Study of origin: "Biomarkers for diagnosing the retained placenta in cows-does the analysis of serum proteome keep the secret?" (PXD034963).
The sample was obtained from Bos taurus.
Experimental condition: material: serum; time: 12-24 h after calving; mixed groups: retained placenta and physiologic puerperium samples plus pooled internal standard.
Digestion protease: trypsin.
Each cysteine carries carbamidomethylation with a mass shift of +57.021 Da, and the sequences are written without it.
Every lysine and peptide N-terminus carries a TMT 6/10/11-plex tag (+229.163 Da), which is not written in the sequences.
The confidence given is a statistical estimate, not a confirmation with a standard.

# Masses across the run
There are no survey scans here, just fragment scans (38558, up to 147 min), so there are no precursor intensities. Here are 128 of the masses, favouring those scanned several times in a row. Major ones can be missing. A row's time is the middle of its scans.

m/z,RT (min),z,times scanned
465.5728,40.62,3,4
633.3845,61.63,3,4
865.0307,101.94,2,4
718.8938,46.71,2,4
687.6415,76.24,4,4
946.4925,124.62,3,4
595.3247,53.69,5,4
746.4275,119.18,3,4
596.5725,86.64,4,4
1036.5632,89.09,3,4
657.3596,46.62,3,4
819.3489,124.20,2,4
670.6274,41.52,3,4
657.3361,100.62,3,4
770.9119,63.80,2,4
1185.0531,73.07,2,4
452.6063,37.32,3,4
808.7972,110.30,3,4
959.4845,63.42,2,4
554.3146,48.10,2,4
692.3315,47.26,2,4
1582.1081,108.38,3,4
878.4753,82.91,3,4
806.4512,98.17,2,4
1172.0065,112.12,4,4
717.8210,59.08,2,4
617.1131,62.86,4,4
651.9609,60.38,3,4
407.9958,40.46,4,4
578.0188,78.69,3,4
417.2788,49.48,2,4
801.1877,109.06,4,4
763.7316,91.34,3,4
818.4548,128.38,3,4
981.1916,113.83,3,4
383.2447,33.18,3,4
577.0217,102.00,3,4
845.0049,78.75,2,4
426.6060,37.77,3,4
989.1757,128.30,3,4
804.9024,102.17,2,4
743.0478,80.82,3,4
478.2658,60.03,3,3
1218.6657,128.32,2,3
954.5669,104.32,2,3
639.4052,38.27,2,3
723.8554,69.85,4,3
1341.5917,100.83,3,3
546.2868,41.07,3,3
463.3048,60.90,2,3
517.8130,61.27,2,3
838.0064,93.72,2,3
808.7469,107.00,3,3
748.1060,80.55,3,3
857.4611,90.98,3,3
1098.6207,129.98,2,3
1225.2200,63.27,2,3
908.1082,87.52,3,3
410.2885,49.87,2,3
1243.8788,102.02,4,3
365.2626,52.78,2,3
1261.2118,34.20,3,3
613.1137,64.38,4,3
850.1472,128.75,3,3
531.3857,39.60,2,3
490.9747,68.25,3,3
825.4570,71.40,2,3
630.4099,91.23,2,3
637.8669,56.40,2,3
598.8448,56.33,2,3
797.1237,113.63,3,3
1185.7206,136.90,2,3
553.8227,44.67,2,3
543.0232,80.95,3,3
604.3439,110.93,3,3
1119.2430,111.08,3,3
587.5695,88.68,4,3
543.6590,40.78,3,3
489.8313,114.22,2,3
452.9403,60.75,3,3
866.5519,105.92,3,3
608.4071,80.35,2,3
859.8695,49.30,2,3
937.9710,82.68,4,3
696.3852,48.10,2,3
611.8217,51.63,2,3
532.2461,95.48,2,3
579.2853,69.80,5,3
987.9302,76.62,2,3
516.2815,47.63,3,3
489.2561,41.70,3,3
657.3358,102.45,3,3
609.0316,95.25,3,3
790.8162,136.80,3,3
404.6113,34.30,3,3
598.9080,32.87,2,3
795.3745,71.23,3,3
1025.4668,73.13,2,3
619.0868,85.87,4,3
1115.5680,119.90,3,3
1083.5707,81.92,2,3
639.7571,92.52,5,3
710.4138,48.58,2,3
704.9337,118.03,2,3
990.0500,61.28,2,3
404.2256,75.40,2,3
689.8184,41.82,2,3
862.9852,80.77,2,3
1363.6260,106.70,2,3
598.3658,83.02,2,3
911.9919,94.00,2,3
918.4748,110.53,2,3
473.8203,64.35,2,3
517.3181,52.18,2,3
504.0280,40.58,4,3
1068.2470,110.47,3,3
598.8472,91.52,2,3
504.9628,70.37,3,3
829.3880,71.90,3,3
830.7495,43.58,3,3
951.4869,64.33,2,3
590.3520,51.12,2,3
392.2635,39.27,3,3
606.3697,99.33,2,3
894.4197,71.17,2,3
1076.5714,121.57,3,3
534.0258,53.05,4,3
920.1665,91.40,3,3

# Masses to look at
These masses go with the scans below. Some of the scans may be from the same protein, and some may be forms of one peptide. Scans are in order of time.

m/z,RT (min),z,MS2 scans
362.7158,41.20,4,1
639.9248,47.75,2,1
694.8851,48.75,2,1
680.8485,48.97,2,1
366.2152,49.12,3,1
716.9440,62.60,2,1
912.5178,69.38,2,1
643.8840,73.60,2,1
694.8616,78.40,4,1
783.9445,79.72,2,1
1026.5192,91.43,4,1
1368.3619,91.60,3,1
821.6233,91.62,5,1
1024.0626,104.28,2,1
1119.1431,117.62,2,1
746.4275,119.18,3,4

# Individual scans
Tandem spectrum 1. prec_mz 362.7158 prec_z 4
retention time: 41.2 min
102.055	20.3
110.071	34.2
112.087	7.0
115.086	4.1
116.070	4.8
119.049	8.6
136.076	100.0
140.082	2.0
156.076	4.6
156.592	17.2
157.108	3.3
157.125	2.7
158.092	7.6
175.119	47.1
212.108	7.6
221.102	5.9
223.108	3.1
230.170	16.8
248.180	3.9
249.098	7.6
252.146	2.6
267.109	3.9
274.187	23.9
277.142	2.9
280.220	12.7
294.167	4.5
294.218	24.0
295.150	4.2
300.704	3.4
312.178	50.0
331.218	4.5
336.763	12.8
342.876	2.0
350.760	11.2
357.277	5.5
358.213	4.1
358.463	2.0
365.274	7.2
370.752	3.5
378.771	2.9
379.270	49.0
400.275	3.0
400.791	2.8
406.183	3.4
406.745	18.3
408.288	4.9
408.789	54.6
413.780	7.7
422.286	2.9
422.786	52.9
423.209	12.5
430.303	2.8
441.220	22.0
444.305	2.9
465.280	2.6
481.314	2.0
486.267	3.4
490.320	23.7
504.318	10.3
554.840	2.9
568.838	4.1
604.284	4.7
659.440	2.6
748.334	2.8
What it could be:
* KLGSYEHR (very strong)
Source protein: Inter-alpha-trypsin inhibitor heavy chain 2 (ITIH2, A0AAA9RW75)
Fragment annotation:
102.055	20.3 "imm. E"
110.071	34.2 "imm. H"
112.087	7.0 "imm. R-NH3"
115.086	4.1 "?"
116.070	4.8 "?"
119.049	8.6 "?"
136.076	100.0 "imm. Y"
140.082	2.0 "?"
156.076	4.6 "?"
156.592	17.2 "y2++"
157.108	3.3 "y1-H2O+"
157.125	2.7 "?"
158.092	7.6 "y1-NH3+"
175.119	47.1 "y1+"
212.108	7.6 "y3-H2O++"
221.102	5.9 "?"
223.108	3.1 "?"
230.170	16.8 "tag ion"
248.180	3.9 "?"
249.098	7.6 "int. EH-H2O"
252.146	2.6 "?"
267.109	3.9 "int. EH"
274.187	23.9 "?"
277.142	2.9 "?"
280.220	12.7 "?"
294.167	4.5 "y2-H2O+"
294.218	24.0 "b1++"
295.150	4.2 "y2-NH3+"
300.704	3.4 "?"
312.178	50.0 "y2+"
331.218	4.5 "?"
336.763	12.8 "?"
342.876	2.0 "?"
350.760	11.2 "b2++"
357.277	5.5 "?"
358.213	4.1 "parent-H2O++++"
358.463	2.0 "parent-NH3++++"
365.274	7.2 "?"
370.752	3.5 "?"
378.771	2.9 "?"
379.270	49.0 "b3++"
400.275	3.0 "?"
400.791	2.8 "?"
406.183	3.4 "?"
406.745	18.3 "?"
408.288	4.9 "?"
408.789	54.6 "?"
413.780	7.7 "b4-H2O++"
422.286	2.9 "?"
422.786	52.9 "b4++"
423.209	12.5 "y3-H2O+"
430.303	2.8 "?"
441.220	22.0 "y3+"
444.305	2.9 "?"
465.280	2.6 "?"
481.314	2.0 "?"
486.267	3.4 "?"
490.320	23.7 "?"
504.318	10.3 "b5++"
554.840	2.9 "?"
568.838	4.1 "b6++"
604.284	4.7 "y4+"
659.440	2.6 "?"
748.334	2.8 "y6+"

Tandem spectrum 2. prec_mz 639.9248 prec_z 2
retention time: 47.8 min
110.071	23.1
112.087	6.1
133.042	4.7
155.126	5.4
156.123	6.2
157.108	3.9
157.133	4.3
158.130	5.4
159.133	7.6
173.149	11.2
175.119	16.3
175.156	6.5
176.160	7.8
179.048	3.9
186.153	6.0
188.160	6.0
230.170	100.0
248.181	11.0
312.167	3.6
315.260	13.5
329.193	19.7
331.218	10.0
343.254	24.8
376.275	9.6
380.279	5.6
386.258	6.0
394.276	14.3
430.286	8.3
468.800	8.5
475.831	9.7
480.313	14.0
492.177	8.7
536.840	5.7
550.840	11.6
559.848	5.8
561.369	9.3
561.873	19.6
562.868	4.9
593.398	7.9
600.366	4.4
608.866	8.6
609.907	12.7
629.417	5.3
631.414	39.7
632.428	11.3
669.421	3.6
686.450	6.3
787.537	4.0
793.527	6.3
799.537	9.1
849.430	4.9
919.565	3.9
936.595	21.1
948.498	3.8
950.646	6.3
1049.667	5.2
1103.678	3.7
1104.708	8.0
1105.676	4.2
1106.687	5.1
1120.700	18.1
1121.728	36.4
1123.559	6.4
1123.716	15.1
What it could be:
* LHLKPGR (very strong)
Source protein: Inter-alpha-trypsin inhibitor heavy chain 2 (ITIH2, A0AAA9RW75)
Fragment annotation:
110.071	23.1 "imm. H"
112.087	6.1 "imm. R-NH3"
133.042	4.7 "?"
155.126	5.4 "?"
156.123	6.2 "?"
157.108	3.9 "y1-H2O+"
157.133	4.3 "?"
158.130	5.4 "?"
159.133	7.6 "?"
173.149	11.2 "?"
175.119	16.3 "y1+"
175.156	6.5 "?"
176.160	7.8 "?"
179.048	3.9 "?"
186.153	6.0 "?"
188.160	6.0 "?"
230.170	100.0 "tag ion"
248.181	11.0 "?"
312.167	3.6 "y3-NH3+"
315.260	13.5 "a1+"
329.193	19.7 "y3+"
331.218	10.0 "?"
343.254	24.8 "b1+"
376.275	9.6 "?"
380.279	5.6 "?"
386.258	6.0 "?"
394.276	14.3 "?"
430.286	8.3 "?"
468.800	8.5 "y6++"
475.831	9.7 "b4++"
480.313	14.0 "b2+"
492.177	8.7 "?"
536.840	5.7 "?"
550.840	11.6 "?"
559.848	5.8 "?"
561.369	9.3 "?"
561.873	19.6 "?"
562.868	4.9 "?"
593.398	7.9 "b3+"
600.366	4.4 "?"
608.866	8.6 "?"
609.907	12.7 "?"
629.417	5.3 "?"
631.414	39.7 "parent-NH3++"
632.428	11.3 "?"
669.421	3.6 "y4-NH3+"
686.450	6.3 "y4+"
787.537	4.0 "?"
793.527	6.3 "?"
799.537	9.1 "y5+"
849.430	4.9 "?"
919.565	3.9 "y6-NH3+"
936.595	21.1 "y6+"
948.498	3.8 "?"
950.646	6.3 "b4+"
1049.667	5.2 "?"
1103.678	3.7 "?"
1104.708	8.0 "?"
1105.676	4.2 "?"
1106.687	5.1 "?"
1120.700	18.1 "?"
1121.728	36.4 "?"
1123.559	6.4 "?"
1123.716	15.1 "?"

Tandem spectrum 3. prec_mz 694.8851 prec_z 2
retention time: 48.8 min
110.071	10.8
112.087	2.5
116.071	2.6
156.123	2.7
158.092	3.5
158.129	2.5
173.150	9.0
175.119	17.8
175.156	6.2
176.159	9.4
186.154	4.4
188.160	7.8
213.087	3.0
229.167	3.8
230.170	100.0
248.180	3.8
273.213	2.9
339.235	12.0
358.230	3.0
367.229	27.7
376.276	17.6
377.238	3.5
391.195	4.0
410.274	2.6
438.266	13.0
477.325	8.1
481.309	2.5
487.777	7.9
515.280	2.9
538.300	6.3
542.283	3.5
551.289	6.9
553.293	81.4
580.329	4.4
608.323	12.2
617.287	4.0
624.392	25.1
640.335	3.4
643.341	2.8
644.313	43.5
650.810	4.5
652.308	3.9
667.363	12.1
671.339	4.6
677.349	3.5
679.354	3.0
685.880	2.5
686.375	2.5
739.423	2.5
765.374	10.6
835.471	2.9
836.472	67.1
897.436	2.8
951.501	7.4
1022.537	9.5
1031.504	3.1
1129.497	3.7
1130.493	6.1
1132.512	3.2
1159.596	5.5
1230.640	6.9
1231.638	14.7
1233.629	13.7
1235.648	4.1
What it could be:
* HADPDFTK (very strong)
Source protein: Inter-alpha-trypsin inhibitor heavy chain 2 (ITIH2, A0AAA9RW75)
Fragment annotation:
110.071	10.8 "imm. H"
112.087	2.5 "?"
116.071	2.6 "?"
156.123	2.7 "?"
158.092	3.5 "?"
158.129	2.5 "?"
173.150	9.0 "?"
175.119	17.8 "?"
175.156	6.2 "?"
176.159	9.4 "?"
186.154	4.4 "?"
188.160	7.8 "?"
213.087	3.0 "int. DP"
229.167	3.8 "?"
230.170	100.0 "tag ion"
248.180	3.8 "?"
273.213	2.9 "?"
339.235	12.0 "a1+"
358.230	3.0 "?"
367.229	27.7 "b1+"
376.276	17.6 "y1+"
377.238	3.5 "?"
391.195	4.0 "?"
410.274	2.6 "a2+"
438.266	13.0 "b2+"
477.325	8.1 "y2+"
481.309	2.5 "?"
487.777	7.9 "?"
515.280	2.9 "?"
538.300	6.3 "?"
542.283	3.5 "?"
551.289	6.9 "?"
553.293	81.4 "b3+"
580.329	4.4 "?"
608.323	12.2 "?"
617.287	4.0 "?"
624.392	25.1 "y3+"
640.335	3.4 "?"
643.341	2.8 "?"
644.313	43.5 "?"
650.810	4.5 "?"
652.308	3.9 "?"
667.363	12.1 "?"
671.339	4.6 "?"
677.349	3.5 "?"
679.354	3.0 "?"
685.880	2.5 "parent-H2O++"
686.375	2.5 "parent-NH3++"
739.423	2.5 "y4+"
765.374	10.6 "b5+"
835.471	2.9 "?"
836.472	67.1 "y5+"
897.436	2.8 "?"
951.501	7.4 "y6+"
1022.537	9.5 "y7+"
1031.504	3.1 "?"
1129.497	3.7 "?"
1130.493	6.1 "?"
1132.512	3.2 "?"
1159.596	5.5 "?"
1230.640	6.9 "?"
1231.638	14.7 "?"
1233.629	13.7 "?"
1235.648	4.1 "?"

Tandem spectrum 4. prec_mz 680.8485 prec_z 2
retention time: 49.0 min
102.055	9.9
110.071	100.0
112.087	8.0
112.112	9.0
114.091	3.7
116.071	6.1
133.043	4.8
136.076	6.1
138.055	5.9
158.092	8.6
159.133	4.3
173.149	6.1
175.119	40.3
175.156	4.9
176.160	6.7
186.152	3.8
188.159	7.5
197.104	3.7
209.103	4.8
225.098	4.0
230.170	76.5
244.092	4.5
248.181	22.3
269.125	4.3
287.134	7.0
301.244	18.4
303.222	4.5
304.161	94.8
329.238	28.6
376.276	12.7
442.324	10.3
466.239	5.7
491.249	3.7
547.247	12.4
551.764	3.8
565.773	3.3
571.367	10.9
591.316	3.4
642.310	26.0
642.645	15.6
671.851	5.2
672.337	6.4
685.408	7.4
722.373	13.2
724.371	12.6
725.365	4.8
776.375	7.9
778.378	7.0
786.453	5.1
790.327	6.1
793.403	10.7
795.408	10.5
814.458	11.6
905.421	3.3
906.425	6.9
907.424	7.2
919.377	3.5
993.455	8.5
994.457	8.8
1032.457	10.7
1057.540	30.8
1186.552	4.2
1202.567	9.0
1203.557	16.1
What it could be:
* VIENEAGDER (very strong)
Source protein: Inter-alpha-trypsin inhibitor heavy chain 2 (ITIH2, A0AAA9RW75)
Fragment annotation:
102.055	9.9 "imm. E"
110.071	100.0 "?"
112.087	8.0 "imm. R-NH3"
112.112	9.0 "?"
114.091	3.7 "?"
116.071	6.1 "?"
133.043	4.8 "?"
136.076	6.1 "?"
138.055	5.9 "?"
158.092	8.6 "y1-NH3+"
159.133	4.3 "?"
173.149	6.1 "?"
175.119	40.3 "y1+"
175.156	4.9 "?"
176.160	6.7 "?"
186.152	3.8 "?"
188.159	7.5 "?"
197.104	3.7 "?"
209.103	4.8 "?"
225.098	4.0 "?"
230.170	76.5 "tag ion"
244.092	4.5 "int. AGD"
248.181	22.3 "?"
269.125	4.3 "?"
287.134	7.0 "y2-NH3+"
301.244	18.4 "a1+"
303.222	4.5 "?"
304.161	94.8 "y2+"
329.238	28.6 "b1+"
376.276	12.7 "?"
442.324	10.3 "b2+"
466.239	5.7 "?"
491.249	3.7 "?"
547.247	12.4 "y5+"
551.764	3.8 "?"
565.773	3.3 "?"
571.367	10.9 "b3+"
591.316	3.4 "?"
642.310	26.0 "?"
642.645	15.6 "?"
671.851	5.2 "parent-H2O++"
672.337	6.4 "parent-NH3++"
685.408	7.4 "b4+"
722.373	13.2 "?"
724.371	12.6 "?"
725.365	4.8 "?"
776.375	7.9 "?"
778.378	7.0 "?"
786.453	5.1 "a5+"
790.327	6.1 "y7+"
793.403	10.7 "?"
795.408	10.5 "?"
814.458	11.6 "b5+"
905.421	3.3 "?"
906.425	6.9 "?"
907.424	7.2 "?"
919.377	3.5 "y8+"
993.455	8.5 "?"
994.457	8.8 "?"
1032.457	10.7 "y9+"
1057.540	30.8 "b8+"
1186.552	4.2 "?"
1202.567	9.0 "?"
1203.557	16.1 "?"

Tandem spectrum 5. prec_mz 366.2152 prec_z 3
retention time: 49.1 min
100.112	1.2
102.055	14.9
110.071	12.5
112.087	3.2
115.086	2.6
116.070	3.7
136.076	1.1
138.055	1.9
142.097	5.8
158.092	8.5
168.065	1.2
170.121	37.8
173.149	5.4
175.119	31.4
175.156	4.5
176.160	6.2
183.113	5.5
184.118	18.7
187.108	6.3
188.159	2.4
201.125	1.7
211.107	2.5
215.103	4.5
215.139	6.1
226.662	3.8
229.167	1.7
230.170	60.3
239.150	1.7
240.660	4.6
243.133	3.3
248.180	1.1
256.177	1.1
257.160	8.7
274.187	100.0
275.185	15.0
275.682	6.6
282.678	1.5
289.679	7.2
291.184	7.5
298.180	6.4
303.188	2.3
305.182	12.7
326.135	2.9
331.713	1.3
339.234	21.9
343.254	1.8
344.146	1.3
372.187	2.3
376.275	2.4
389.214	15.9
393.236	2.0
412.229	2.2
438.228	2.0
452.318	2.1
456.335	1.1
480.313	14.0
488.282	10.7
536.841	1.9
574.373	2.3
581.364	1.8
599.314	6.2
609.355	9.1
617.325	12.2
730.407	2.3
What it could be:
* HLEVDVR (very strong)
Source protein: Inter-alpha-trypsin inhibitor heavy chain 2 (ITIH2, A0AAA9RW75)
Fragment annotation:
100.112	1.2 "?"
102.055	14.9 "imm. E"
110.071	12.5 "imm. H"
112.087	3.2 "imm. R-NH3"
115.086	2.6 "?"
116.070	3.7 "?"
136.076	1.1 "?"
138.055	1.9 "?"
142.097	5.8 "?"
158.092	8.5 "y1-NH3+"
168.065	1.2 "?"
170.121	37.8 "?"
173.149	5.4 "?"
175.119	31.4 "y1+"
175.156	4.5 "?"
176.160	6.2 "?"
183.113	5.5 "?"
184.118	18.7 "b1++"
187.108	6.3 "int. VD-CO"
188.159	2.4 "?"
201.125	1.7 "?"
211.107	2.5 "?"
215.103	4.5 "int. VD"
215.139	6.1 "int. LE-CO"
226.662	3.8 "?"
229.167	1.7 "?"
230.170	60.3 "tag ion"
239.150	1.7 "?"
240.660	4.6 "b2++"
243.133	3.3 "int. LE"
248.180	1.1 "?"
256.177	1.1 "y2-H2O+"
257.160	8.7 "y2-NH3+"
274.187	100.0 "y2+"
275.185	15.0 "?"
275.682	6.6 "?"
282.678	1.5 "?"
289.679	7.2 "?"
291.184	7.5 "?"
298.180	6.4 "?"
303.188	2.3 "?"
305.182	12.7 "b3++"
326.135	2.9 "int. EVD-H2O"
331.713	1.3 "?"
339.234	21.9 "a1+"
343.254	1.8 "?"
344.146	1.3 "int. EVD"
372.187	2.3 "y3-NH3+"
376.275	2.4 "?"
389.214	15.9 "y3+"
393.236	2.0 "?"
412.229	2.2 "b5++"
438.228	2.0 "?"
452.318	2.1 "a2+"
456.335	1.1 "?"
480.313	14.0 "b2+"
488.282	10.7 "y4+"
536.841	1.9 "?"
574.373	2.3 "?"
581.364	1.8 "a3+"
599.314	6.2 "y5-H2O+"
609.355	9.1 "b3+"
617.325	12.2 "y5+"
730.407	2.3 "y6+"

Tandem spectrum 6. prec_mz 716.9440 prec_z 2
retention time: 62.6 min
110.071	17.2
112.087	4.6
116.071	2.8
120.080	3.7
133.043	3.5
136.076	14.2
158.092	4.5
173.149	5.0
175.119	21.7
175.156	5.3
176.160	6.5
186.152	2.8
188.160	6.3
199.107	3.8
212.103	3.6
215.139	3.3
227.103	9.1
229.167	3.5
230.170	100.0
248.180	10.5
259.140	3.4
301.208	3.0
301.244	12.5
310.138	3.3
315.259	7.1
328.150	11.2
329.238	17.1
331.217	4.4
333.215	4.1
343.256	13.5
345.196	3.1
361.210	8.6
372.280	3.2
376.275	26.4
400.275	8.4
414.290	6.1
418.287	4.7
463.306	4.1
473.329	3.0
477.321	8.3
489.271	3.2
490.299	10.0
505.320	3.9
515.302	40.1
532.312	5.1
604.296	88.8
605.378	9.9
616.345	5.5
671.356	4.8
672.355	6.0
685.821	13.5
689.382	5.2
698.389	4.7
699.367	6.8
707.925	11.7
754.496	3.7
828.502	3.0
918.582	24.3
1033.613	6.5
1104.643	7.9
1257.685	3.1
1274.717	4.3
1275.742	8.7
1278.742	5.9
What it could be:
* VAN(+0.98)TVIQTK (very strong)
Source protein: Inter-alpha-trypsin inhibitor heavy chain 2 (ITIH2, A0AAA9RW75)
Fragment annotation:
110.071	17.2 "?"
112.087	4.6 "?"
116.071	2.8 "?"
120.080	3.7 "?"
133.043	3.5 "?"
136.076	14.2 "?"
158.092	4.5 "?"
173.149	5.0 "?"
175.119	21.7 "?"
175.156	5.3 "?"
176.160	6.5 "?"
186.152	2.8 "?"
188.160	6.3 "?"
199.107	3.8 "?"
212.103	3.6 "?"
215.139	3.3 "?"
227.103	9.1 "?"
229.167	3.5 "?"
230.170	100.0 "tag ion"
248.180	10.5 "?"
259.140	3.4 "?"
301.208	3.0 "?"
301.244	12.5 "a1+"
310.138	3.3 "?"
315.259	7.1 "?"
328.150	11.2 "?"
329.238	17.1 "b1+"
331.217	4.4 "?"
333.215	4.1 "?"
343.256	13.5 "?"
345.196	3.1 "?"
361.210	8.6 "?"
372.280	3.2 "a2+"
376.275	26.4 "y1+"
400.275	8.4 "b2+"
414.290	6.1 "?"
418.287	4.7 "?"
463.306	4.1 "?"
473.329	3.0 "?"
477.321	8.3 "y2+"
489.271	3.2 "?"
490.299	10.0 "?"
505.320	3.9 "?"
515.302	40.1 "b3+"
532.312	5.1 "?"
604.296	88.8 "?"
605.378	9.9 "y3+"
616.345	5.5 "b4+"
671.356	4.8 "?"
672.355	6.0 "?"
685.821	13.5 "?"
689.382	5.2 "?"
698.389	4.7 "b5-NH3+"
699.367	6.8 "?"
707.925	11.7 "?"
754.496	3.7 "?"
828.502	3.0 "b6+"
918.582	24.3 "y6+"
1033.613	6.5 "y7+"
1104.643	7.9 "y8+"
1257.685	3.1 "?"
1274.717	4.3 "?"
1275.742	8.7 "?"
1278.742	5.9 "?"

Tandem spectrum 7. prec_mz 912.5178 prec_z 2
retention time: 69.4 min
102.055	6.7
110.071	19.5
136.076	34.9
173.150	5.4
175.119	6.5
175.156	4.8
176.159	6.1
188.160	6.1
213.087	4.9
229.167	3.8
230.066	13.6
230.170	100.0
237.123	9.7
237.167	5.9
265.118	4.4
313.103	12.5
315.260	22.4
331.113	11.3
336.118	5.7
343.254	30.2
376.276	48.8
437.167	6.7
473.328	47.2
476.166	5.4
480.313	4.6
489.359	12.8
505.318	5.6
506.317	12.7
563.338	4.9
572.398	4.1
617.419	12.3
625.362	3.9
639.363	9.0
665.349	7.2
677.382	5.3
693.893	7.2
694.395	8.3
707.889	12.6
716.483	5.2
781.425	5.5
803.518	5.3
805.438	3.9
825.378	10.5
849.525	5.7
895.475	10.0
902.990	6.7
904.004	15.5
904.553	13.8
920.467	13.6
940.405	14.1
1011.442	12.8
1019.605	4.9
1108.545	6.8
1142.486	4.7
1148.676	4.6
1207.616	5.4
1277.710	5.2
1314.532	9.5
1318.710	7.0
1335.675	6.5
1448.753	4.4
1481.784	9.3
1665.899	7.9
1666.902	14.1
What it could be:
* IYGNQDTSVQLK (very strong)
Source protein: Inter-alpha-trypsin inhibitor heavy chain 2 (ITIH2, A0AAA9RW75)
Fragment annotation:
102.055	6.7 "?"
110.071	19.5 "?"
136.076	34.9 "imm. Y"
173.150	5.4 "?"
175.119	6.5 "?"
175.156	4.8 "?"
176.159	6.1 "?"
188.160	6.1 "?"
213.087	4.9 "?"
229.167	3.8 "?"
230.066	13.6 "?"
230.170	100.0 "tag ion"
237.123	9.7 "?"
237.167	5.9 "?"
265.118	4.4 "?"
313.103	12.5 "?"
315.260	22.4 "a1+"
331.113	11.3 "?"
336.118	5.7 "?"
343.254	30.2 "b1+"
376.276	48.8 "y1+"
437.167	6.7 "?"
473.328	47.2 "?"
476.166	5.4 "?"
480.313	4.6 "?"
489.359	12.8 "y2+"
505.318	5.6 "?"
506.317	12.7 "b2+"
563.338	4.9 "b3+"
572.398	4.1 "?"
617.419	12.3 "y3+"
625.362	3.9 "?"
639.363	9.0 "?"
665.349	7.2 "?"
677.382	5.3 "b4+"
693.893	7.2 "?"
694.395	8.3 "?"
707.889	12.6 "?"
716.483	5.2 "y4+"
781.425	5.5 "?"
803.518	5.3 "y5+"
805.438	3.9 "b5+"
825.378	10.5 "?"
849.525	5.7 "?"
895.475	10.0 "?"
902.990	6.7 "?"
904.004	15.5 "parent-NH3++"
904.553	13.8 "?"
920.467	13.6 "b6+"
940.405	14.1 "?"
1011.442	12.8 "?"
1019.605	4.9 "?"
1108.545	6.8 "b8+"
1142.486	4.7 "?"
1148.676	4.6 "?"
1207.616	5.4 "b9+"
1277.710	5.2 "?"
1314.532	9.5 "?"
1318.710	7.0 "y10+"
1335.675	6.5 "b10+"
1448.753	4.4 "b11+"
1481.784	9.3 "y11+"
1665.899	7.9 "?"
1666.902	14.1 "?"

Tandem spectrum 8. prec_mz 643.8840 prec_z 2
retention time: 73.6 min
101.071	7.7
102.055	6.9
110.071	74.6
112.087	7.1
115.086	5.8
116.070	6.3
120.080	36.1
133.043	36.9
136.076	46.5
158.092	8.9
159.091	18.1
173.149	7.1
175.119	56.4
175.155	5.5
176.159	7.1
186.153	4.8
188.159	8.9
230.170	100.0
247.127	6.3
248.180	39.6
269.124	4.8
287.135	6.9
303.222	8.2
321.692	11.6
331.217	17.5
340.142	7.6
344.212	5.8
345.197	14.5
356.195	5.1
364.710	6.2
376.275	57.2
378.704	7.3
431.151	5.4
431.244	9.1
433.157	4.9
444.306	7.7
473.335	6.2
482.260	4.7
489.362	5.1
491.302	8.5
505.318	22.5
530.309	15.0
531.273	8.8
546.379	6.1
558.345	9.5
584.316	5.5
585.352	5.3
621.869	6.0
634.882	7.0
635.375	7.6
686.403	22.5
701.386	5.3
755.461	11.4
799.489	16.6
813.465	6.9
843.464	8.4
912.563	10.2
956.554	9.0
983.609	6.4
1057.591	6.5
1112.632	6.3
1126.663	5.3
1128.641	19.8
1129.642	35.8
What it could be:
* TINQLLAER (very strong)
Source protein: Inter-alpha-trypsin inhibitor heavy chain 2 (ITIH2, A0AAA9RW75)
Fragment annotation:
101.071	7.7 "imm. Q"
102.055	6.9 "imm. E"
110.071	74.6 "?"
112.087	7.1 "imm. R-NH3"
115.086	5.8 "?"
116.070	6.3 "?"
120.080	36.1 "?"
133.043	36.9 "?"
136.076	46.5 "?"
158.092	8.9 "y1-NH3+"
159.091	18.1 "?"
173.149	7.1 "?"
175.119	56.4 "y1+"
175.155	5.5 "?"
176.159	7.1 "?"
186.153	4.8 "?"
188.159	8.9 "?"
230.170	100.0 "tag ion"
247.127	6.3 "?"
248.180	39.6 "?"
269.124	4.8 "?"
287.135	6.9 "y2-NH3+"
303.222	8.2 "a1+"
321.692	11.6 "?"
331.217	17.5 "b1+"
340.142	7.6 "?"
344.212	5.8 "?"
345.197	14.5 "?"
356.195	5.1 "int. INQ"
364.710	6.2 "?"
376.275	57.2 "?"
378.704	7.3 "?"
431.151	5.4 "?"
431.244	9.1 "?"
433.157	4.9 "?"
444.306	7.7 "b2+"
473.335	6.2 "?"
482.260	4.7 "?"
489.362	5.1 "?"
491.302	8.5 "?"
505.318	22.5 "?"
530.309	15.0 "?"
531.273	8.8 "?"
546.379	6.1 "?"
558.345	9.5 "b3+"
584.316	5.5 "?"
585.352	5.3 "?"
621.869	6.0 "?"
634.882	7.0 "parent-H2O++"
635.375	7.6 "parent-NH3++"
686.403	22.5 "b4+"
701.386	5.3 "?"
755.461	11.4 "?"
799.489	16.6 "b5+"
813.465	6.9 "?"
843.464	8.4 "y7+"
912.563	10.2 "b6+"
956.554	9.0 "y8+"
983.609	6.4 "b7+"
1057.591	6.5 "?"
1112.632	6.3 "?"
1126.663	5.3 "?"
1128.641	19.8 "?"
1129.642	35.8 "?"

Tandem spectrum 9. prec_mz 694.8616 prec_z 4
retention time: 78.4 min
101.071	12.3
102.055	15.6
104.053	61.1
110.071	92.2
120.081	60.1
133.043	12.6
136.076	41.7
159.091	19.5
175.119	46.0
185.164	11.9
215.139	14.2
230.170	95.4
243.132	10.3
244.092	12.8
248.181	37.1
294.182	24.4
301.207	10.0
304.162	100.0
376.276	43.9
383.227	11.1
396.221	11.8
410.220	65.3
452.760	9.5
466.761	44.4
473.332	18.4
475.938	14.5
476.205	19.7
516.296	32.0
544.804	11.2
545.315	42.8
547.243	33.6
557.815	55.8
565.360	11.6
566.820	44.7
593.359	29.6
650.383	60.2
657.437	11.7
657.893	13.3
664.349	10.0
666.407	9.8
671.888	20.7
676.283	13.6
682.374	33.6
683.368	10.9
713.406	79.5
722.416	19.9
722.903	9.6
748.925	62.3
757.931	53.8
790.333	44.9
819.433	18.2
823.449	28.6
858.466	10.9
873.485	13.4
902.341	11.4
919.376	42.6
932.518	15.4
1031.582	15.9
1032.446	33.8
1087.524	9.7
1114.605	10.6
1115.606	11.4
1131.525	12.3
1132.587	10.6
Relative to scan 4, the neutral mass is about 1415.73 Da heavier. The peaks in common include scan 4's y1+, y2+, y5+, y7+ and y8+.
What it could be:
* SLDHHIVTPLTAMVIENEAGDER (very strong)
Source protein: Inter-alpha-trypsin inhibitor heavy chain 2 (ITIH2, A0AAA9RW75)
Fragment annotation:
101.071	12.3 "?"
102.055	15.6 "imm. E"
104.053	61.1 "imm. M"
110.071	92.2 "imm. H"
120.081	60.1 "?"
133.043	12.6 "?"
136.076	41.7 "?"
159.091	19.5 "?"
175.119	46.0 "y1+"
185.164	11.9 "?"
215.139	14.2 "int. LT"
230.170	95.4 "tag ion"
243.132	10.3 "int. IE"
244.092	12.8 "int. EN"
248.181	37.1 "?"
294.182	24.4 "?"
301.207	10.0 "?"
304.162	100.0 "y2+"
376.276	43.9 "?"
383.227	11.1 "int. PLTA"
396.221	11.8 "?"
410.220	65.3 "b5++"
452.760	9.5 "?"
466.761	44.4 "b6++"
473.332	18.4 "?"
475.938	14.5 "?"
476.205	19.7 "y4+"
516.296	32.0 "b7++"
544.804	11.2 "?"
545.315	42.8 "b3+"
547.243	33.6 "y5+"
557.815	55.8 "b8-H2O++"
565.360	11.6 "?"
566.820	44.7 "b8++"
593.359	29.6 "?"
650.383	60.2 "?"
657.437	11.7 "?"
657.893	13.3 "?"
664.349	10.0 "?"
666.407	9.8 "?"
671.888	20.7 "b10++"
676.283	13.6 "y6+"
682.374	33.6 "b4+"
683.368	10.9 "?"
713.406	79.5 "b11-H2O++"
722.416	19.9 "b11++"
722.903	9.6 "?"
748.925	62.3 "b12-H2O++"
757.931	53.8 "b12++"
790.333	44.9 "y7+"
819.433	18.2 "b5+"
823.449	28.6 "b13++"
858.466	10.9 "?"
873.485	13.4 "?"
902.341	11.4 "y8-NH3+"
919.376	42.6 "y8+"
932.518	15.4 "b6+"
1031.582	15.9 "b7+"
1032.446	33.8 "?"
1087.524	9.7 "?"
1114.605	10.6 "?"
1115.606	11.4 "?"
1131.525	12.3 "y10+"
1132.587	10.6 "?"

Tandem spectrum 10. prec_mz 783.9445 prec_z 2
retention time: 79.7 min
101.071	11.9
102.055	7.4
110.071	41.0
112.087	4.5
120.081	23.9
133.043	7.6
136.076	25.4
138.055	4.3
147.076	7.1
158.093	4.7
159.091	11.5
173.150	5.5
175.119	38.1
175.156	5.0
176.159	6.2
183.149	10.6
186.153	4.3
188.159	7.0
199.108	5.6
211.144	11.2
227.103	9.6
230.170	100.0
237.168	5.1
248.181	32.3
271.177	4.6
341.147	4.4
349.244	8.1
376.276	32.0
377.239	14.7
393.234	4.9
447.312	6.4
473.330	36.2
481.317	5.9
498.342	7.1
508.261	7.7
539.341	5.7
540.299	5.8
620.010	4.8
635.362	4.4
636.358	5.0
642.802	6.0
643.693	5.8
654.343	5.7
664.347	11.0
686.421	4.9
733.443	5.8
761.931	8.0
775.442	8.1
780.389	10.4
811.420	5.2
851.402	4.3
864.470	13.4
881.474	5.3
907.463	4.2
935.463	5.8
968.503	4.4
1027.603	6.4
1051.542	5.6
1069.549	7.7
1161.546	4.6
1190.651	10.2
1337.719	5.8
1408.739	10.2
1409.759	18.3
What it could be:
* FYNQVSTPLLR (very strong)
Source protein: Inter-alpha-trypsin inhibitor heavy chain 2 (ITIH2, A0AAA9RW75)
Fragment annotation:
101.071	11.9 "imm. Q"
102.055	7.4 "?"
110.071	41.0 "?"
112.087	4.5 "imm. R-NH3"
120.081	23.9 "imm. F"
133.043	7.6 "?"
136.076	25.4 "imm. Y"
138.055	4.3 "?"
147.076	7.1 "?"
158.093	4.7 "y1-NH3+"
159.091	11.5 "?"
173.150	5.5 "?"
175.119	38.1 "y1+"
175.156	5.0 "?"
176.159	6.2 "?"
183.149	10.6 "?"
186.153	4.3 "?"
188.159	7.0 "?"
199.108	5.6 "?"
211.144	11.2 "?"
227.103	9.6 "?"
230.170	100.0 "tag ion"
237.168	5.1 "?"
248.181	32.3 "?"
271.177	4.6 "y2-NH3+"
341.147	4.4 "?"
349.244	8.1 "a1+"
376.276	32.0 "?"
377.239	14.7 "b1+"
393.234	4.9 "?"
447.312	6.4 "?"
473.330	36.2 "?"
481.317	5.9 "y4-NH3+"
498.342	7.1 "y4+"
508.261	7.7 "?"
539.341	5.7 "?"
540.299	5.8 "b2+"
620.010	4.8 "?"
635.362	4.4 "?"
636.358	5.0 "?"
642.802	6.0 "?"
643.693	5.8 "?"
654.343	5.7 "b3+"
664.347	11.0 "?"
686.421	4.9 "y6+"
733.443	5.8 "?"
761.931	8.0 "?"
775.442	8.1 "?"
780.389	10.4 "?"
811.420	5.2 "?"
851.402	4.3 "?"
864.470	13.4 "?"
881.474	5.3 "b5+"
907.463	4.2 "?"
935.463	5.8 "?"
968.503	4.4 "b6+"
1027.603	6.4 "?"
1051.542	5.6 "b7-H2O+"
1069.549	7.7 "b7+"
1161.546	4.6 "?"
1190.651	10.2 "y10+"
1337.719	5.8 "?"
1408.739	10.2 "?"
1409.759	18.3 "?"

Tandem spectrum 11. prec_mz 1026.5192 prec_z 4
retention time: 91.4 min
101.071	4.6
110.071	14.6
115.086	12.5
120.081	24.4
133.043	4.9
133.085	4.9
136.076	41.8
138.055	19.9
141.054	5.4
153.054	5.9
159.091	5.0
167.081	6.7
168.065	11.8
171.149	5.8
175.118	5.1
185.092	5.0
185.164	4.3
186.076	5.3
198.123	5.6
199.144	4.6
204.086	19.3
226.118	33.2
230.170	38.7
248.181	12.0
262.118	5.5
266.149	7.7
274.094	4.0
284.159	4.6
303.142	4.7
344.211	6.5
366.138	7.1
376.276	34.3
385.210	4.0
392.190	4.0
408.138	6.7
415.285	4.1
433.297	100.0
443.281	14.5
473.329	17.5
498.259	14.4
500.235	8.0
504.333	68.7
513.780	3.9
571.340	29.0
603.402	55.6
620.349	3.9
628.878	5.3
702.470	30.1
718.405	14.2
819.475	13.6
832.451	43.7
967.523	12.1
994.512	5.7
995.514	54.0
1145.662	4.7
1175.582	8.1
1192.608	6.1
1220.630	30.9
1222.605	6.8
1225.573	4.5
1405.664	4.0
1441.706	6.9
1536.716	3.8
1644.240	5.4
What it could be:
* NVQFNYPQPSVTDVTQNSFHN(+0.98)YFGGSEIVVAGK (weak)
* NVQFNYPQPSVTDVTQN(+0.98)SFHNYFGGSEIVVAGK (very weak)
* NVQFNYPQPSVTDVTQ(+0.98)NSFHNYFGGSEIVVAGK (very weak)
Source protein: Inter-alpha-trypsin inhibitor heavy chain 2 (ITIH2, A0AAA9RW75)
Fragment annotation, assuming the first:
101.071	4.6 "imm. Q"
110.071	14.6 "imm. H"
115.086	12.5 "?"
120.081	24.4 "imm. F"
133.043	4.9 "?"
133.085	4.9 "?"
136.076	41.8 "imm. Y"
138.055	19.9 "?"
141.054	5.4 "?"
153.054	5.9 "?"
159.091	5.0 "?"
167.081	6.7 "int. PS-H2O"
168.065	11.8 "?"
171.149	5.8 "int. VV-CO"
175.118	5.1 "?"
185.092	5.0 "int. PS"
185.164	4.3 "?"
186.076	5.3 "?"
198.123	5.6 "int. PQ-CO"
199.144	4.6 "int. VV"
204.086	19.3 "?"
226.118	33.2 "int. PQ"
230.170	38.7 "tag ion"
248.181	12.0 "?"
262.118	5.5 "int. FN"
266.149	7.7 "int. PSV-H2O"
274.094	4.0 "?"
284.159	4.6 "int. PSV"
303.142	4.7 "?"
344.211	6.5 "b1+"
366.138	7.1 "?"
376.276	34.3 "y1+"
385.210	4.0 "int. PSVT"
392.190	4.0 "?"
408.138	6.7 "?"
415.285	4.1 "a2+"
433.297	100.0 "y2+"
443.281	14.5 "b2+"
473.329	17.5 "?"
498.259	14.4 "?"
500.235	8.0 "int. PSVTD"
504.333	68.7 "y3+"
513.780	3.9 "?"
571.340	29.0 "b3+"
603.402	55.6 "y4+"
620.349	3.9 "?"
628.878	5.3 "?"
702.470	30.1 "y5+"
718.405	14.2 "b4+"
819.475	13.6 "?"
832.451	43.7 "b5+"
967.523	12.1 "a6+"
994.512	5.7 "?"
995.514	54.0 "b6+"
1145.662	4.7 "y10+"
1175.582	8.1 "?"
1192.608	6.1 "y20++"
1220.630	30.9 "b8+"
1222.605	6.8 "?"
1225.573	4.5 "?"
1405.664	4.0 "?"
1441.706	6.9 "?"
1536.716	3.8 "b25++"
1644.240	5.4 "?"

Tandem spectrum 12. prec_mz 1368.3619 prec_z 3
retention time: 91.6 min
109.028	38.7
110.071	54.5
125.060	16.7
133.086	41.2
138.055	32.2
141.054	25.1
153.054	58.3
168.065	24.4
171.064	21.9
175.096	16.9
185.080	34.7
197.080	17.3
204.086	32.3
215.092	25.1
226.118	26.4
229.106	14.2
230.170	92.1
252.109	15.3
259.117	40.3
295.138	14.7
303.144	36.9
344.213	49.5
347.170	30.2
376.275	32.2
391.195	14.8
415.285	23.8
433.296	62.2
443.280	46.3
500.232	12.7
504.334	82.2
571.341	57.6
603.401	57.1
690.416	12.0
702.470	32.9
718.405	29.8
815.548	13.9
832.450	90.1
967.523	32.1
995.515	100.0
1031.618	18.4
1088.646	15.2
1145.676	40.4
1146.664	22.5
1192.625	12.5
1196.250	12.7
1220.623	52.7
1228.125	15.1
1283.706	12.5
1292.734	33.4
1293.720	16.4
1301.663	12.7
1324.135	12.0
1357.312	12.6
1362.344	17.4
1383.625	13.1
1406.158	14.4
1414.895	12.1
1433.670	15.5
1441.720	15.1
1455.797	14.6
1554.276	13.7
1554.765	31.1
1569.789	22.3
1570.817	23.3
What it could be:
* NVQFNYPQPSVTDVTQNSFHNYFGGSEIVVAGK isolated at M+1 (moderate)
* NVQFNYPQPSVTDVTQNSFHN(+0.98)YFGGSEIVVAGK (very weak)
Source protein: Inter-alpha-trypsin inhibitor heavy chain 2 (ITIH2, A0AAA9RW75)
Fragment annotation, assuming the first:
109.028	38.7 "?"
110.071	54.5 "imm. H"
125.060	16.7 "?"
133.086	41.2 "?"
138.055	32.2 "?"
141.054	25.1 "?"
153.054	58.3 "?"
168.065	24.4 "?"
171.064	21.9 "?"
175.096	16.9 "?"
185.080	34.7 "?"
197.080	17.3 "?"
204.086	32.3 "?"
215.092	25.1 "?"
226.118	26.4 "int. PQ"
229.106	14.2 "?"
230.170	92.1 "tag ion"
252.109	15.3 "int. HN"
259.117	40.3 "?"
295.138	14.7 "?"
303.144	36.9 "?"
344.213	49.5 "b1+"
347.170	30.2 "?"
376.275	32.2 "y1+"
391.195	14.8 "?"
415.285	23.8 "a2+"
433.296	62.2 "y2+"
443.280	46.3 "b2+"
500.232	12.7 "int. PSVTD"
504.334	82.2 "y3+"
571.341	57.6 "b3+"
603.401	57.1 "y4+"
690.416	12.0 "a4+"
702.470	32.9 "y5+"
718.405	29.8 "b4+"
815.548	13.9 "y6+"
832.450	90.1 "b5+"
967.523	32.1 "a6+"
995.515	100.0 "b6+"
1031.618	18.4 "y8+"
1088.646	15.2 "y9+"
1145.676	40.4 "y10+"
1146.664	22.5 "?"
1192.625	12.5 "a8+"
1196.250	12.7 "?"
1220.623	52.7 "b8+"
1228.125	15.1 "?"
1283.706	12.5 "?"
1292.734	33.4 "y11+"
1293.720	16.4 "?"
1301.663	12.7 "?"
1324.135	12.0 "b21++"
1357.312	12.6 "?"
1362.344	17.4 "parent-NH3+++"
1383.625	13.1 "?"
1406.158	14.4 "?"
1414.895	12.1 "?"
1433.670	15.5 "?"
1441.720	15.1 "y25++"
1455.797	14.6 "y12+"
1554.276	13.7 "y27++"
1554.765	31.1 "y27++ isotope"
1569.789	22.3 "?"
1570.817	23.3 "?"

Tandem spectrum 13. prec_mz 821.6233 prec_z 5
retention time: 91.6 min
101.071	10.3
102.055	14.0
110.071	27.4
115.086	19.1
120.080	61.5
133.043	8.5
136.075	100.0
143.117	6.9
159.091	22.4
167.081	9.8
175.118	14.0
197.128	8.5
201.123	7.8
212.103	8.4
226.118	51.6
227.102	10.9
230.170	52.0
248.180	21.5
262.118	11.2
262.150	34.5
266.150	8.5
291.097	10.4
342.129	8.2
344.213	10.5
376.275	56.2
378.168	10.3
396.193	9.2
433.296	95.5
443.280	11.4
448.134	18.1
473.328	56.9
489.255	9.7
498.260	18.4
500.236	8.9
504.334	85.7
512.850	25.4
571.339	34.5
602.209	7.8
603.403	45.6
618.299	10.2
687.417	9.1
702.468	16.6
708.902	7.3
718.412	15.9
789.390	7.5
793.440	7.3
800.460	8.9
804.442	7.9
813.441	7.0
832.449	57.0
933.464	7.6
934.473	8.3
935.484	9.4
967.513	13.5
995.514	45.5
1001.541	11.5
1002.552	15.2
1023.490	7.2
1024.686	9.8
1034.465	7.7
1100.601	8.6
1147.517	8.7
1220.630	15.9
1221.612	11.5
What it could be:
* NVQFNYPQPSVTDVTQNSFHNYFGGSEIVVAGK isolated at M+2 (strong)
Source protein: Inter-alpha-trypsin inhibitor heavy chain 2 (ITIH2, A0AAA9RW75)
Fragment annotation:
101.071	10.3 "imm. Q"
102.055	14.0 "imm. E"
110.071	27.4 "imm. H"
115.086	19.1 "?"
120.080	61.5 "imm. F"
133.043	8.5 "?"
136.075	100.0 "imm. Y"
143.117	6.9 "?"
159.091	22.4 "?"
167.081	9.8 "?"
175.118	14.0 "?"
197.128	8.5 "?"
201.123	7.8 "int. VT"
212.103	8.4 "?"
226.118	51.6 "int. PQ"
227.102	10.9 "?"
230.170	52.0 "tag ion"
248.180	21.5 "?"
262.118	11.2 "int. FN"
262.150	34.5 "?"
266.150	8.5 "?"
291.097	10.4 "?"
342.129	8.2 "?"
344.213	10.5 "b1+"
376.275	56.2 "y1+"
378.168	10.3 "?"
396.193	9.2 "?"
433.296	95.5 "y2+"
443.280	11.4 "b2+"
448.134	18.1 "?"
473.328	56.9 "?"
489.255	9.7 "?"
498.260	18.4 "?"
500.236	8.9 "int. PSVTD"
504.334	85.7 "y3+"
512.850	25.4 "?"
571.339	34.5 "b3+"
602.209	7.8 "?"
603.403	45.6 "y4+"
618.299	10.2 "?"
687.417	9.1 "?"
702.468	16.6 "y5+"
708.902	7.3 "?"
718.412	15.9 "b4+"
789.390	7.5 "?"
793.440	7.3 "?"
800.460	8.9 "?"
804.442	7.9 "?"
813.441	7.0 "?"
832.449	57.0 "b5+"
933.464	7.6 "?"
934.473	8.3 "?"
935.484	9.4 "?"
967.513	13.5 "a6+"
995.514	45.5 "b6+"
1001.541	11.5 "?"
1002.552	15.2 "?"
1023.490	7.2 "?"
1024.686	9.8 "?"
1034.465	7.7 "?"
1100.601	8.6 "?"
1147.517	8.7 "?"
1220.630	15.9 "b8+"
1221.612	11.5 "?"

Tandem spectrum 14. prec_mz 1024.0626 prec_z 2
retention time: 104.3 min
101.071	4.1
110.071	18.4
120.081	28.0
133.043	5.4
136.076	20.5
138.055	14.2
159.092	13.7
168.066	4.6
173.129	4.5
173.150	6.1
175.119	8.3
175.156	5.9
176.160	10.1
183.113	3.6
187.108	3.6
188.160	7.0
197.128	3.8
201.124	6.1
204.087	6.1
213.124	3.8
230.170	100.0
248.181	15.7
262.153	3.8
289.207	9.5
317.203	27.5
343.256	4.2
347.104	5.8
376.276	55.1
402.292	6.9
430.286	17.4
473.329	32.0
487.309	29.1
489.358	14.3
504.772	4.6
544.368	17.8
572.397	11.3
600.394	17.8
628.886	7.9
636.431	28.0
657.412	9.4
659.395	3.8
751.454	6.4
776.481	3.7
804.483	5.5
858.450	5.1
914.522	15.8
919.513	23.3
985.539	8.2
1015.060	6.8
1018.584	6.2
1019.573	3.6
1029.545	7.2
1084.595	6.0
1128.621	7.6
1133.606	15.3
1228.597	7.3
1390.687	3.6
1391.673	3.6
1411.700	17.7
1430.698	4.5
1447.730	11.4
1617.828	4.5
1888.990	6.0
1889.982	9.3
What it could be:
* SLGIGFDVDYDFLK (very strong)
Source protein: Inter-alpha-trypsin inhibitor heavy chain 2 (ITIH2, A0AAA9RW75)
Fragment annotation:
101.071	4.1 "?"
110.071	18.4 "?"
120.081	28.0 "imm. F"
133.043	5.4 "?"
136.076	20.5 "imm. Y"
138.055	14.2 "?"
159.092	13.7 "?"
168.066	4.6 "?"
173.129	4.5 "?"
173.150	6.1 "?"
175.119	8.3 "?"
175.156	5.9 "?"
176.160	10.1 "?"
183.113	3.6 "?"
187.108	3.6 "?"
188.160	7.0 "?"
197.128	3.8 "?"
201.124	6.1 "?"
204.087	6.1 "?"
213.124	3.8 "?"
230.170	100.0 "tag ion"
248.181	15.7 "?"
262.153	3.8 "?"
289.207	9.5 "a1+"
317.203	27.5 "b1+"
343.256	4.2 "?"
347.104	5.8 "?"
376.276	55.1 "y1+"
402.292	6.9 "a2+"
430.286	17.4 "b2+"
473.329	32.0 "?"
487.309	29.1 "b3+"
489.358	14.3 "y2+"
504.772	4.6 "?"
544.368	17.8 "?"
572.397	11.3 "a4+"
600.394	17.8 "b4+"
628.886	7.9 "?"
636.431	28.0 "y3+"
657.412	9.4 "b5+"
659.395	3.8 "?"
751.454	6.4 "y4+"
776.481	3.7 "?"
804.483	5.5 "b6+"
858.450	5.1 "?"
914.522	15.8 "y5+"
919.513	23.3 "b7+"
985.539	8.2 "?"
1015.060	6.8 "parent-H2O++"
1018.584	6.2 "b8+"
1019.573	3.6 "?"
1029.545	7.2 "y6+"
1084.595	6.0 "?"
1128.621	7.6 "y7+"
1133.606	15.3 "b9+"
1228.597	7.3 "?"
1390.687	3.6 "?"
1391.673	3.6 "?"
1411.700	17.7 "b11+"
1430.698	4.5 "y10-NH3+"
1447.730	11.4 "y10+"
1617.828	4.5 "y12+"
1888.990	6.0 "?"
1889.982	9.3 "?"

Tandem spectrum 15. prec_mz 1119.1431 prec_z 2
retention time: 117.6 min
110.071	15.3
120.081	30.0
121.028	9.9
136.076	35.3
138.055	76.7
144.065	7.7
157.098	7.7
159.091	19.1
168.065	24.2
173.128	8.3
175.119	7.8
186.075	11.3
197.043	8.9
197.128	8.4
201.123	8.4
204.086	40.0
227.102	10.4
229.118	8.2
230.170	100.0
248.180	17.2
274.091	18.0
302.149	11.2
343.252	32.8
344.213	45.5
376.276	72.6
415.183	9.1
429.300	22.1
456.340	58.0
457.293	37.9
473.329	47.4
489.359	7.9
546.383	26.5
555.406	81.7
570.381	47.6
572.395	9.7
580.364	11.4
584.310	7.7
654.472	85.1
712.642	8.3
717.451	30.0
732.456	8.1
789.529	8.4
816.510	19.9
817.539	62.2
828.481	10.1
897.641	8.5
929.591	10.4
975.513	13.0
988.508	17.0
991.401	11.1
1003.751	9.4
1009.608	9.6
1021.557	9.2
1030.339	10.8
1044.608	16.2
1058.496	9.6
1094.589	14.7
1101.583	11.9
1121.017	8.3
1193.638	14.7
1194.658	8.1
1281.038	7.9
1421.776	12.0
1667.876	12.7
What it could be:
* NILFVIDVSGSMWGIK (very strong)
Source protein: Inter-alpha-trypsin inhibitor heavy chain 2 (ITIH2, A0AAA9RW75)
Fragment annotation:
110.071	15.3 "?"
120.081	30.0 "imm. F"
121.028	9.9 "?"
136.076	35.3 "?"
138.055	76.7 "?"
144.065	7.7 "?"
157.098	7.7 "?"
159.091	19.1 "imm. W"
168.065	24.2 "?"
173.128	8.3 "?"
175.119	7.8 "?"
186.075	11.3 "?"
197.043	8.9 "?"
197.128	8.4 "?"
201.123	8.4 "?"
204.086	40.0 "?"
227.102	10.4 "?"
229.118	8.2 "?"
230.170	100.0 "tag ion"
248.180	17.2 "?"
274.091	18.0 "?"
302.149	11.2 "?"
343.252	32.8 "?"
344.213	45.5 "b1+"
376.276	72.6 "y1+"
415.183	9.1 "?"
429.300	22.1 "a2+"
456.340	58.0 "?"
457.293	37.9 "b2+"
473.329	47.4 "?"
489.359	7.9 "y2+"
546.383	26.5 "y3+"
555.406	81.7 "?"
570.381	47.6 "b3+"
572.395	9.7 "?"
580.364	11.4 "?"
584.310	7.7 "?"
654.472	85.1 "?"
712.642	8.3 "?"
717.451	30.0 "b4+"
732.456	8.1 "y4+"
789.529	8.4 "?"
816.510	19.9 "b5+"
817.539	62.2 "?"
828.481	10.1 "?"
897.641	8.5 "?"
929.591	10.4 "b6+"
975.513	13.0 "?"
988.508	17.0 "?"
991.401	11.1 "?"
1003.751	9.4 "?"
1009.608	9.6 "?"
1021.557	9.2 "?"
1030.339	10.8 "?"
1044.608	16.2 "b7+"
1058.496	9.6 "?"
1094.589	14.7 "y8+"
1101.583	11.9 "?"
1121.017	8.3 "?"
1193.638	14.7 "y9+"
1194.658	8.1 "?"
1281.038	7.9 "?"
1421.776	12.0 "y11+"
1667.876	12.7 "y13+"

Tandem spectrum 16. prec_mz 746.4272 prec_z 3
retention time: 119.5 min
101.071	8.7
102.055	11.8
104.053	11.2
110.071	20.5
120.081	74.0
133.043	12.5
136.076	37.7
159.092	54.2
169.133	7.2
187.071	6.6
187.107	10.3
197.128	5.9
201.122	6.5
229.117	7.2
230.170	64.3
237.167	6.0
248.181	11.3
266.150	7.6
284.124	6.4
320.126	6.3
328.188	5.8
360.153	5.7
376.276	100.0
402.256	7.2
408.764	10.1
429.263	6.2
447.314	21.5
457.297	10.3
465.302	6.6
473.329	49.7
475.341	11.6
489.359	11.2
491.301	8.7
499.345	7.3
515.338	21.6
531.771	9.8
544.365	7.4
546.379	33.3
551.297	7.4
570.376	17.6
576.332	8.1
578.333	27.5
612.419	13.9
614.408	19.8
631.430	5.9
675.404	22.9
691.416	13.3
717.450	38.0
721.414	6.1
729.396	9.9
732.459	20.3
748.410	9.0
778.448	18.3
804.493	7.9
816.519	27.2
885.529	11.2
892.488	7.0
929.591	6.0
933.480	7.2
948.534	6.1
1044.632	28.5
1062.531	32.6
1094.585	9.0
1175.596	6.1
The same neutral mass as scan 15, in a different charge state, but 2 min later. Recurring here: that scan's b5+, b6+, b7+, y1+, y2+, y3+, y4+ and y8+.
What it could be:
* NILFVIDVSGSMWGIK (very strong)
Source protein: Inter-alpha-trypsin inhibitor heavy chain 2 (ITIH2, A0AAA9RW75)
Fragment annotation:
101.071	8.7 "?"
102.055	11.8 "?"
104.053	11.2 "imm. M"
110.071	20.5 "?"
120.081	74.0 "imm. F"
133.043	12.5 "?"
136.076	37.7 "?"
159.092	54.2 "imm. W"
169.133	7.2 "?"
187.071	6.6 "?"
187.107	10.3 "int. VS"
197.128	5.9 "?"
201.122	6.5 "int. ID-CO"
229.117	7.2 "int. ID"
230.170	64.3 "tag ion"
237.167	6.0 "?"
248.181	11.3 "?"
266.150	7.6 "?"
284.124	6.4 "?"
320.126	6.3 "?"
328.188	5.8 "int. VID"
360.153	5.7 "?"
376.276	100.0 "y1+"
402.256	7.2 "?"
408.764	10.1 "?"
429.263	6.2 "?"
447.314	21.5 "?"
457.297	10.3 "b2+"
465.302	6.6 "?"
473.329	49.7 "?"
475.341	11.6 "?"
489.359	11.2 "y2+"
491.301	8.7 "?"
499.345	7.3 "?"
515.338	21.6 "?"
531.771	9.8 "?"
544.365	7.4 "?"
546.379	33.3 "y3+"
551.297	7.4 "?"
570.376	17.6 "b3+"
576.332	8.1 "?"
578.333	27.5 "?"
612.419	13.9 "?"
614.408	19.8 "?"
631.430	5.9 "?"
675.404	22.9 "?"
691.416	13.3 "?"
717.450	38.0 "b4+"
721.414	6.1 "?"
729.396	9.9 "?"
732.459	20.3 "y4+"
748.410	9.0 "?"
778.448	18.3 "?"
804.493	7.9 "?"
816.519	27.2 "b5+"
885.529	11.2 "?"
892.488	7.0 "?"
929.591	6.0 "b6+"
933.480	7.2 "?"
948.534	6.1 "?"
1044.632	28.5 "b7+"
1062.531	32.6 "?"
1094.585	9.0 "y8+"
1175.596	6.1 "?"

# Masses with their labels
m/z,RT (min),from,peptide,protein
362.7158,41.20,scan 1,KLGSYEHR,ITIH2
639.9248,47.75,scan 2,LHLKPGR,ITIH2
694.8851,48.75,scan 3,HADPDFTK,ITIH2
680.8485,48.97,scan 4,VIENEAGDER,ITIH2
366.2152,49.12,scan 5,HLEVDVR,ITIH2
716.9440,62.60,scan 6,VAN(+0.98)TVIQTK,ITIH2
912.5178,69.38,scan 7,IYGNQDTSVQLK,ITIH2
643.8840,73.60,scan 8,TINQLLAER,ITIH2
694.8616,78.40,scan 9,SLDHHIVTPLTAMVIENEAGDER,ITIH2
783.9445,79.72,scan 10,FYNQVSTPLLR,ITIH2
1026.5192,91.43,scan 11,NVQFNYPQPSVTDVTQNSFHN(+0.98)YFGGSEIVVAGK (uncertain),ITIH2
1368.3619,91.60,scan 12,NVQFNYPQPSVTDVTQNSFHNYFGGSEIVVAGK isolated at M+1 (modification uncertain),ITIH2
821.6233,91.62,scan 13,NVQFNYPQPSVTDVTQNSFHNYFGGSEIVVAGK isolated at M+2,ITIH2
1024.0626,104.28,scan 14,SLGIGFDVDYDFLK,ITIH2
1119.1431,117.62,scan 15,NILFVIDVSGSMWGIK,ITIH2
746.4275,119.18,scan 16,NILFVIDVSGSMWGIK,ITIH2

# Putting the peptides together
- Scans 1, 2, 3, 4, 5, 6, 7, 8, 9, 10, 11, 12, 13, 14, 15 and 16: 13 peptides of Inter-alpha-trypsin inhibitor heavy chain 2 (ITIH2, A0AAA9RW75). These scans cover residues 158-166, 263-277, 281-287, 383-398, 523-536, 549-560, 562-605, 647-654, 661-669 and 689-711 of its 1019 residues.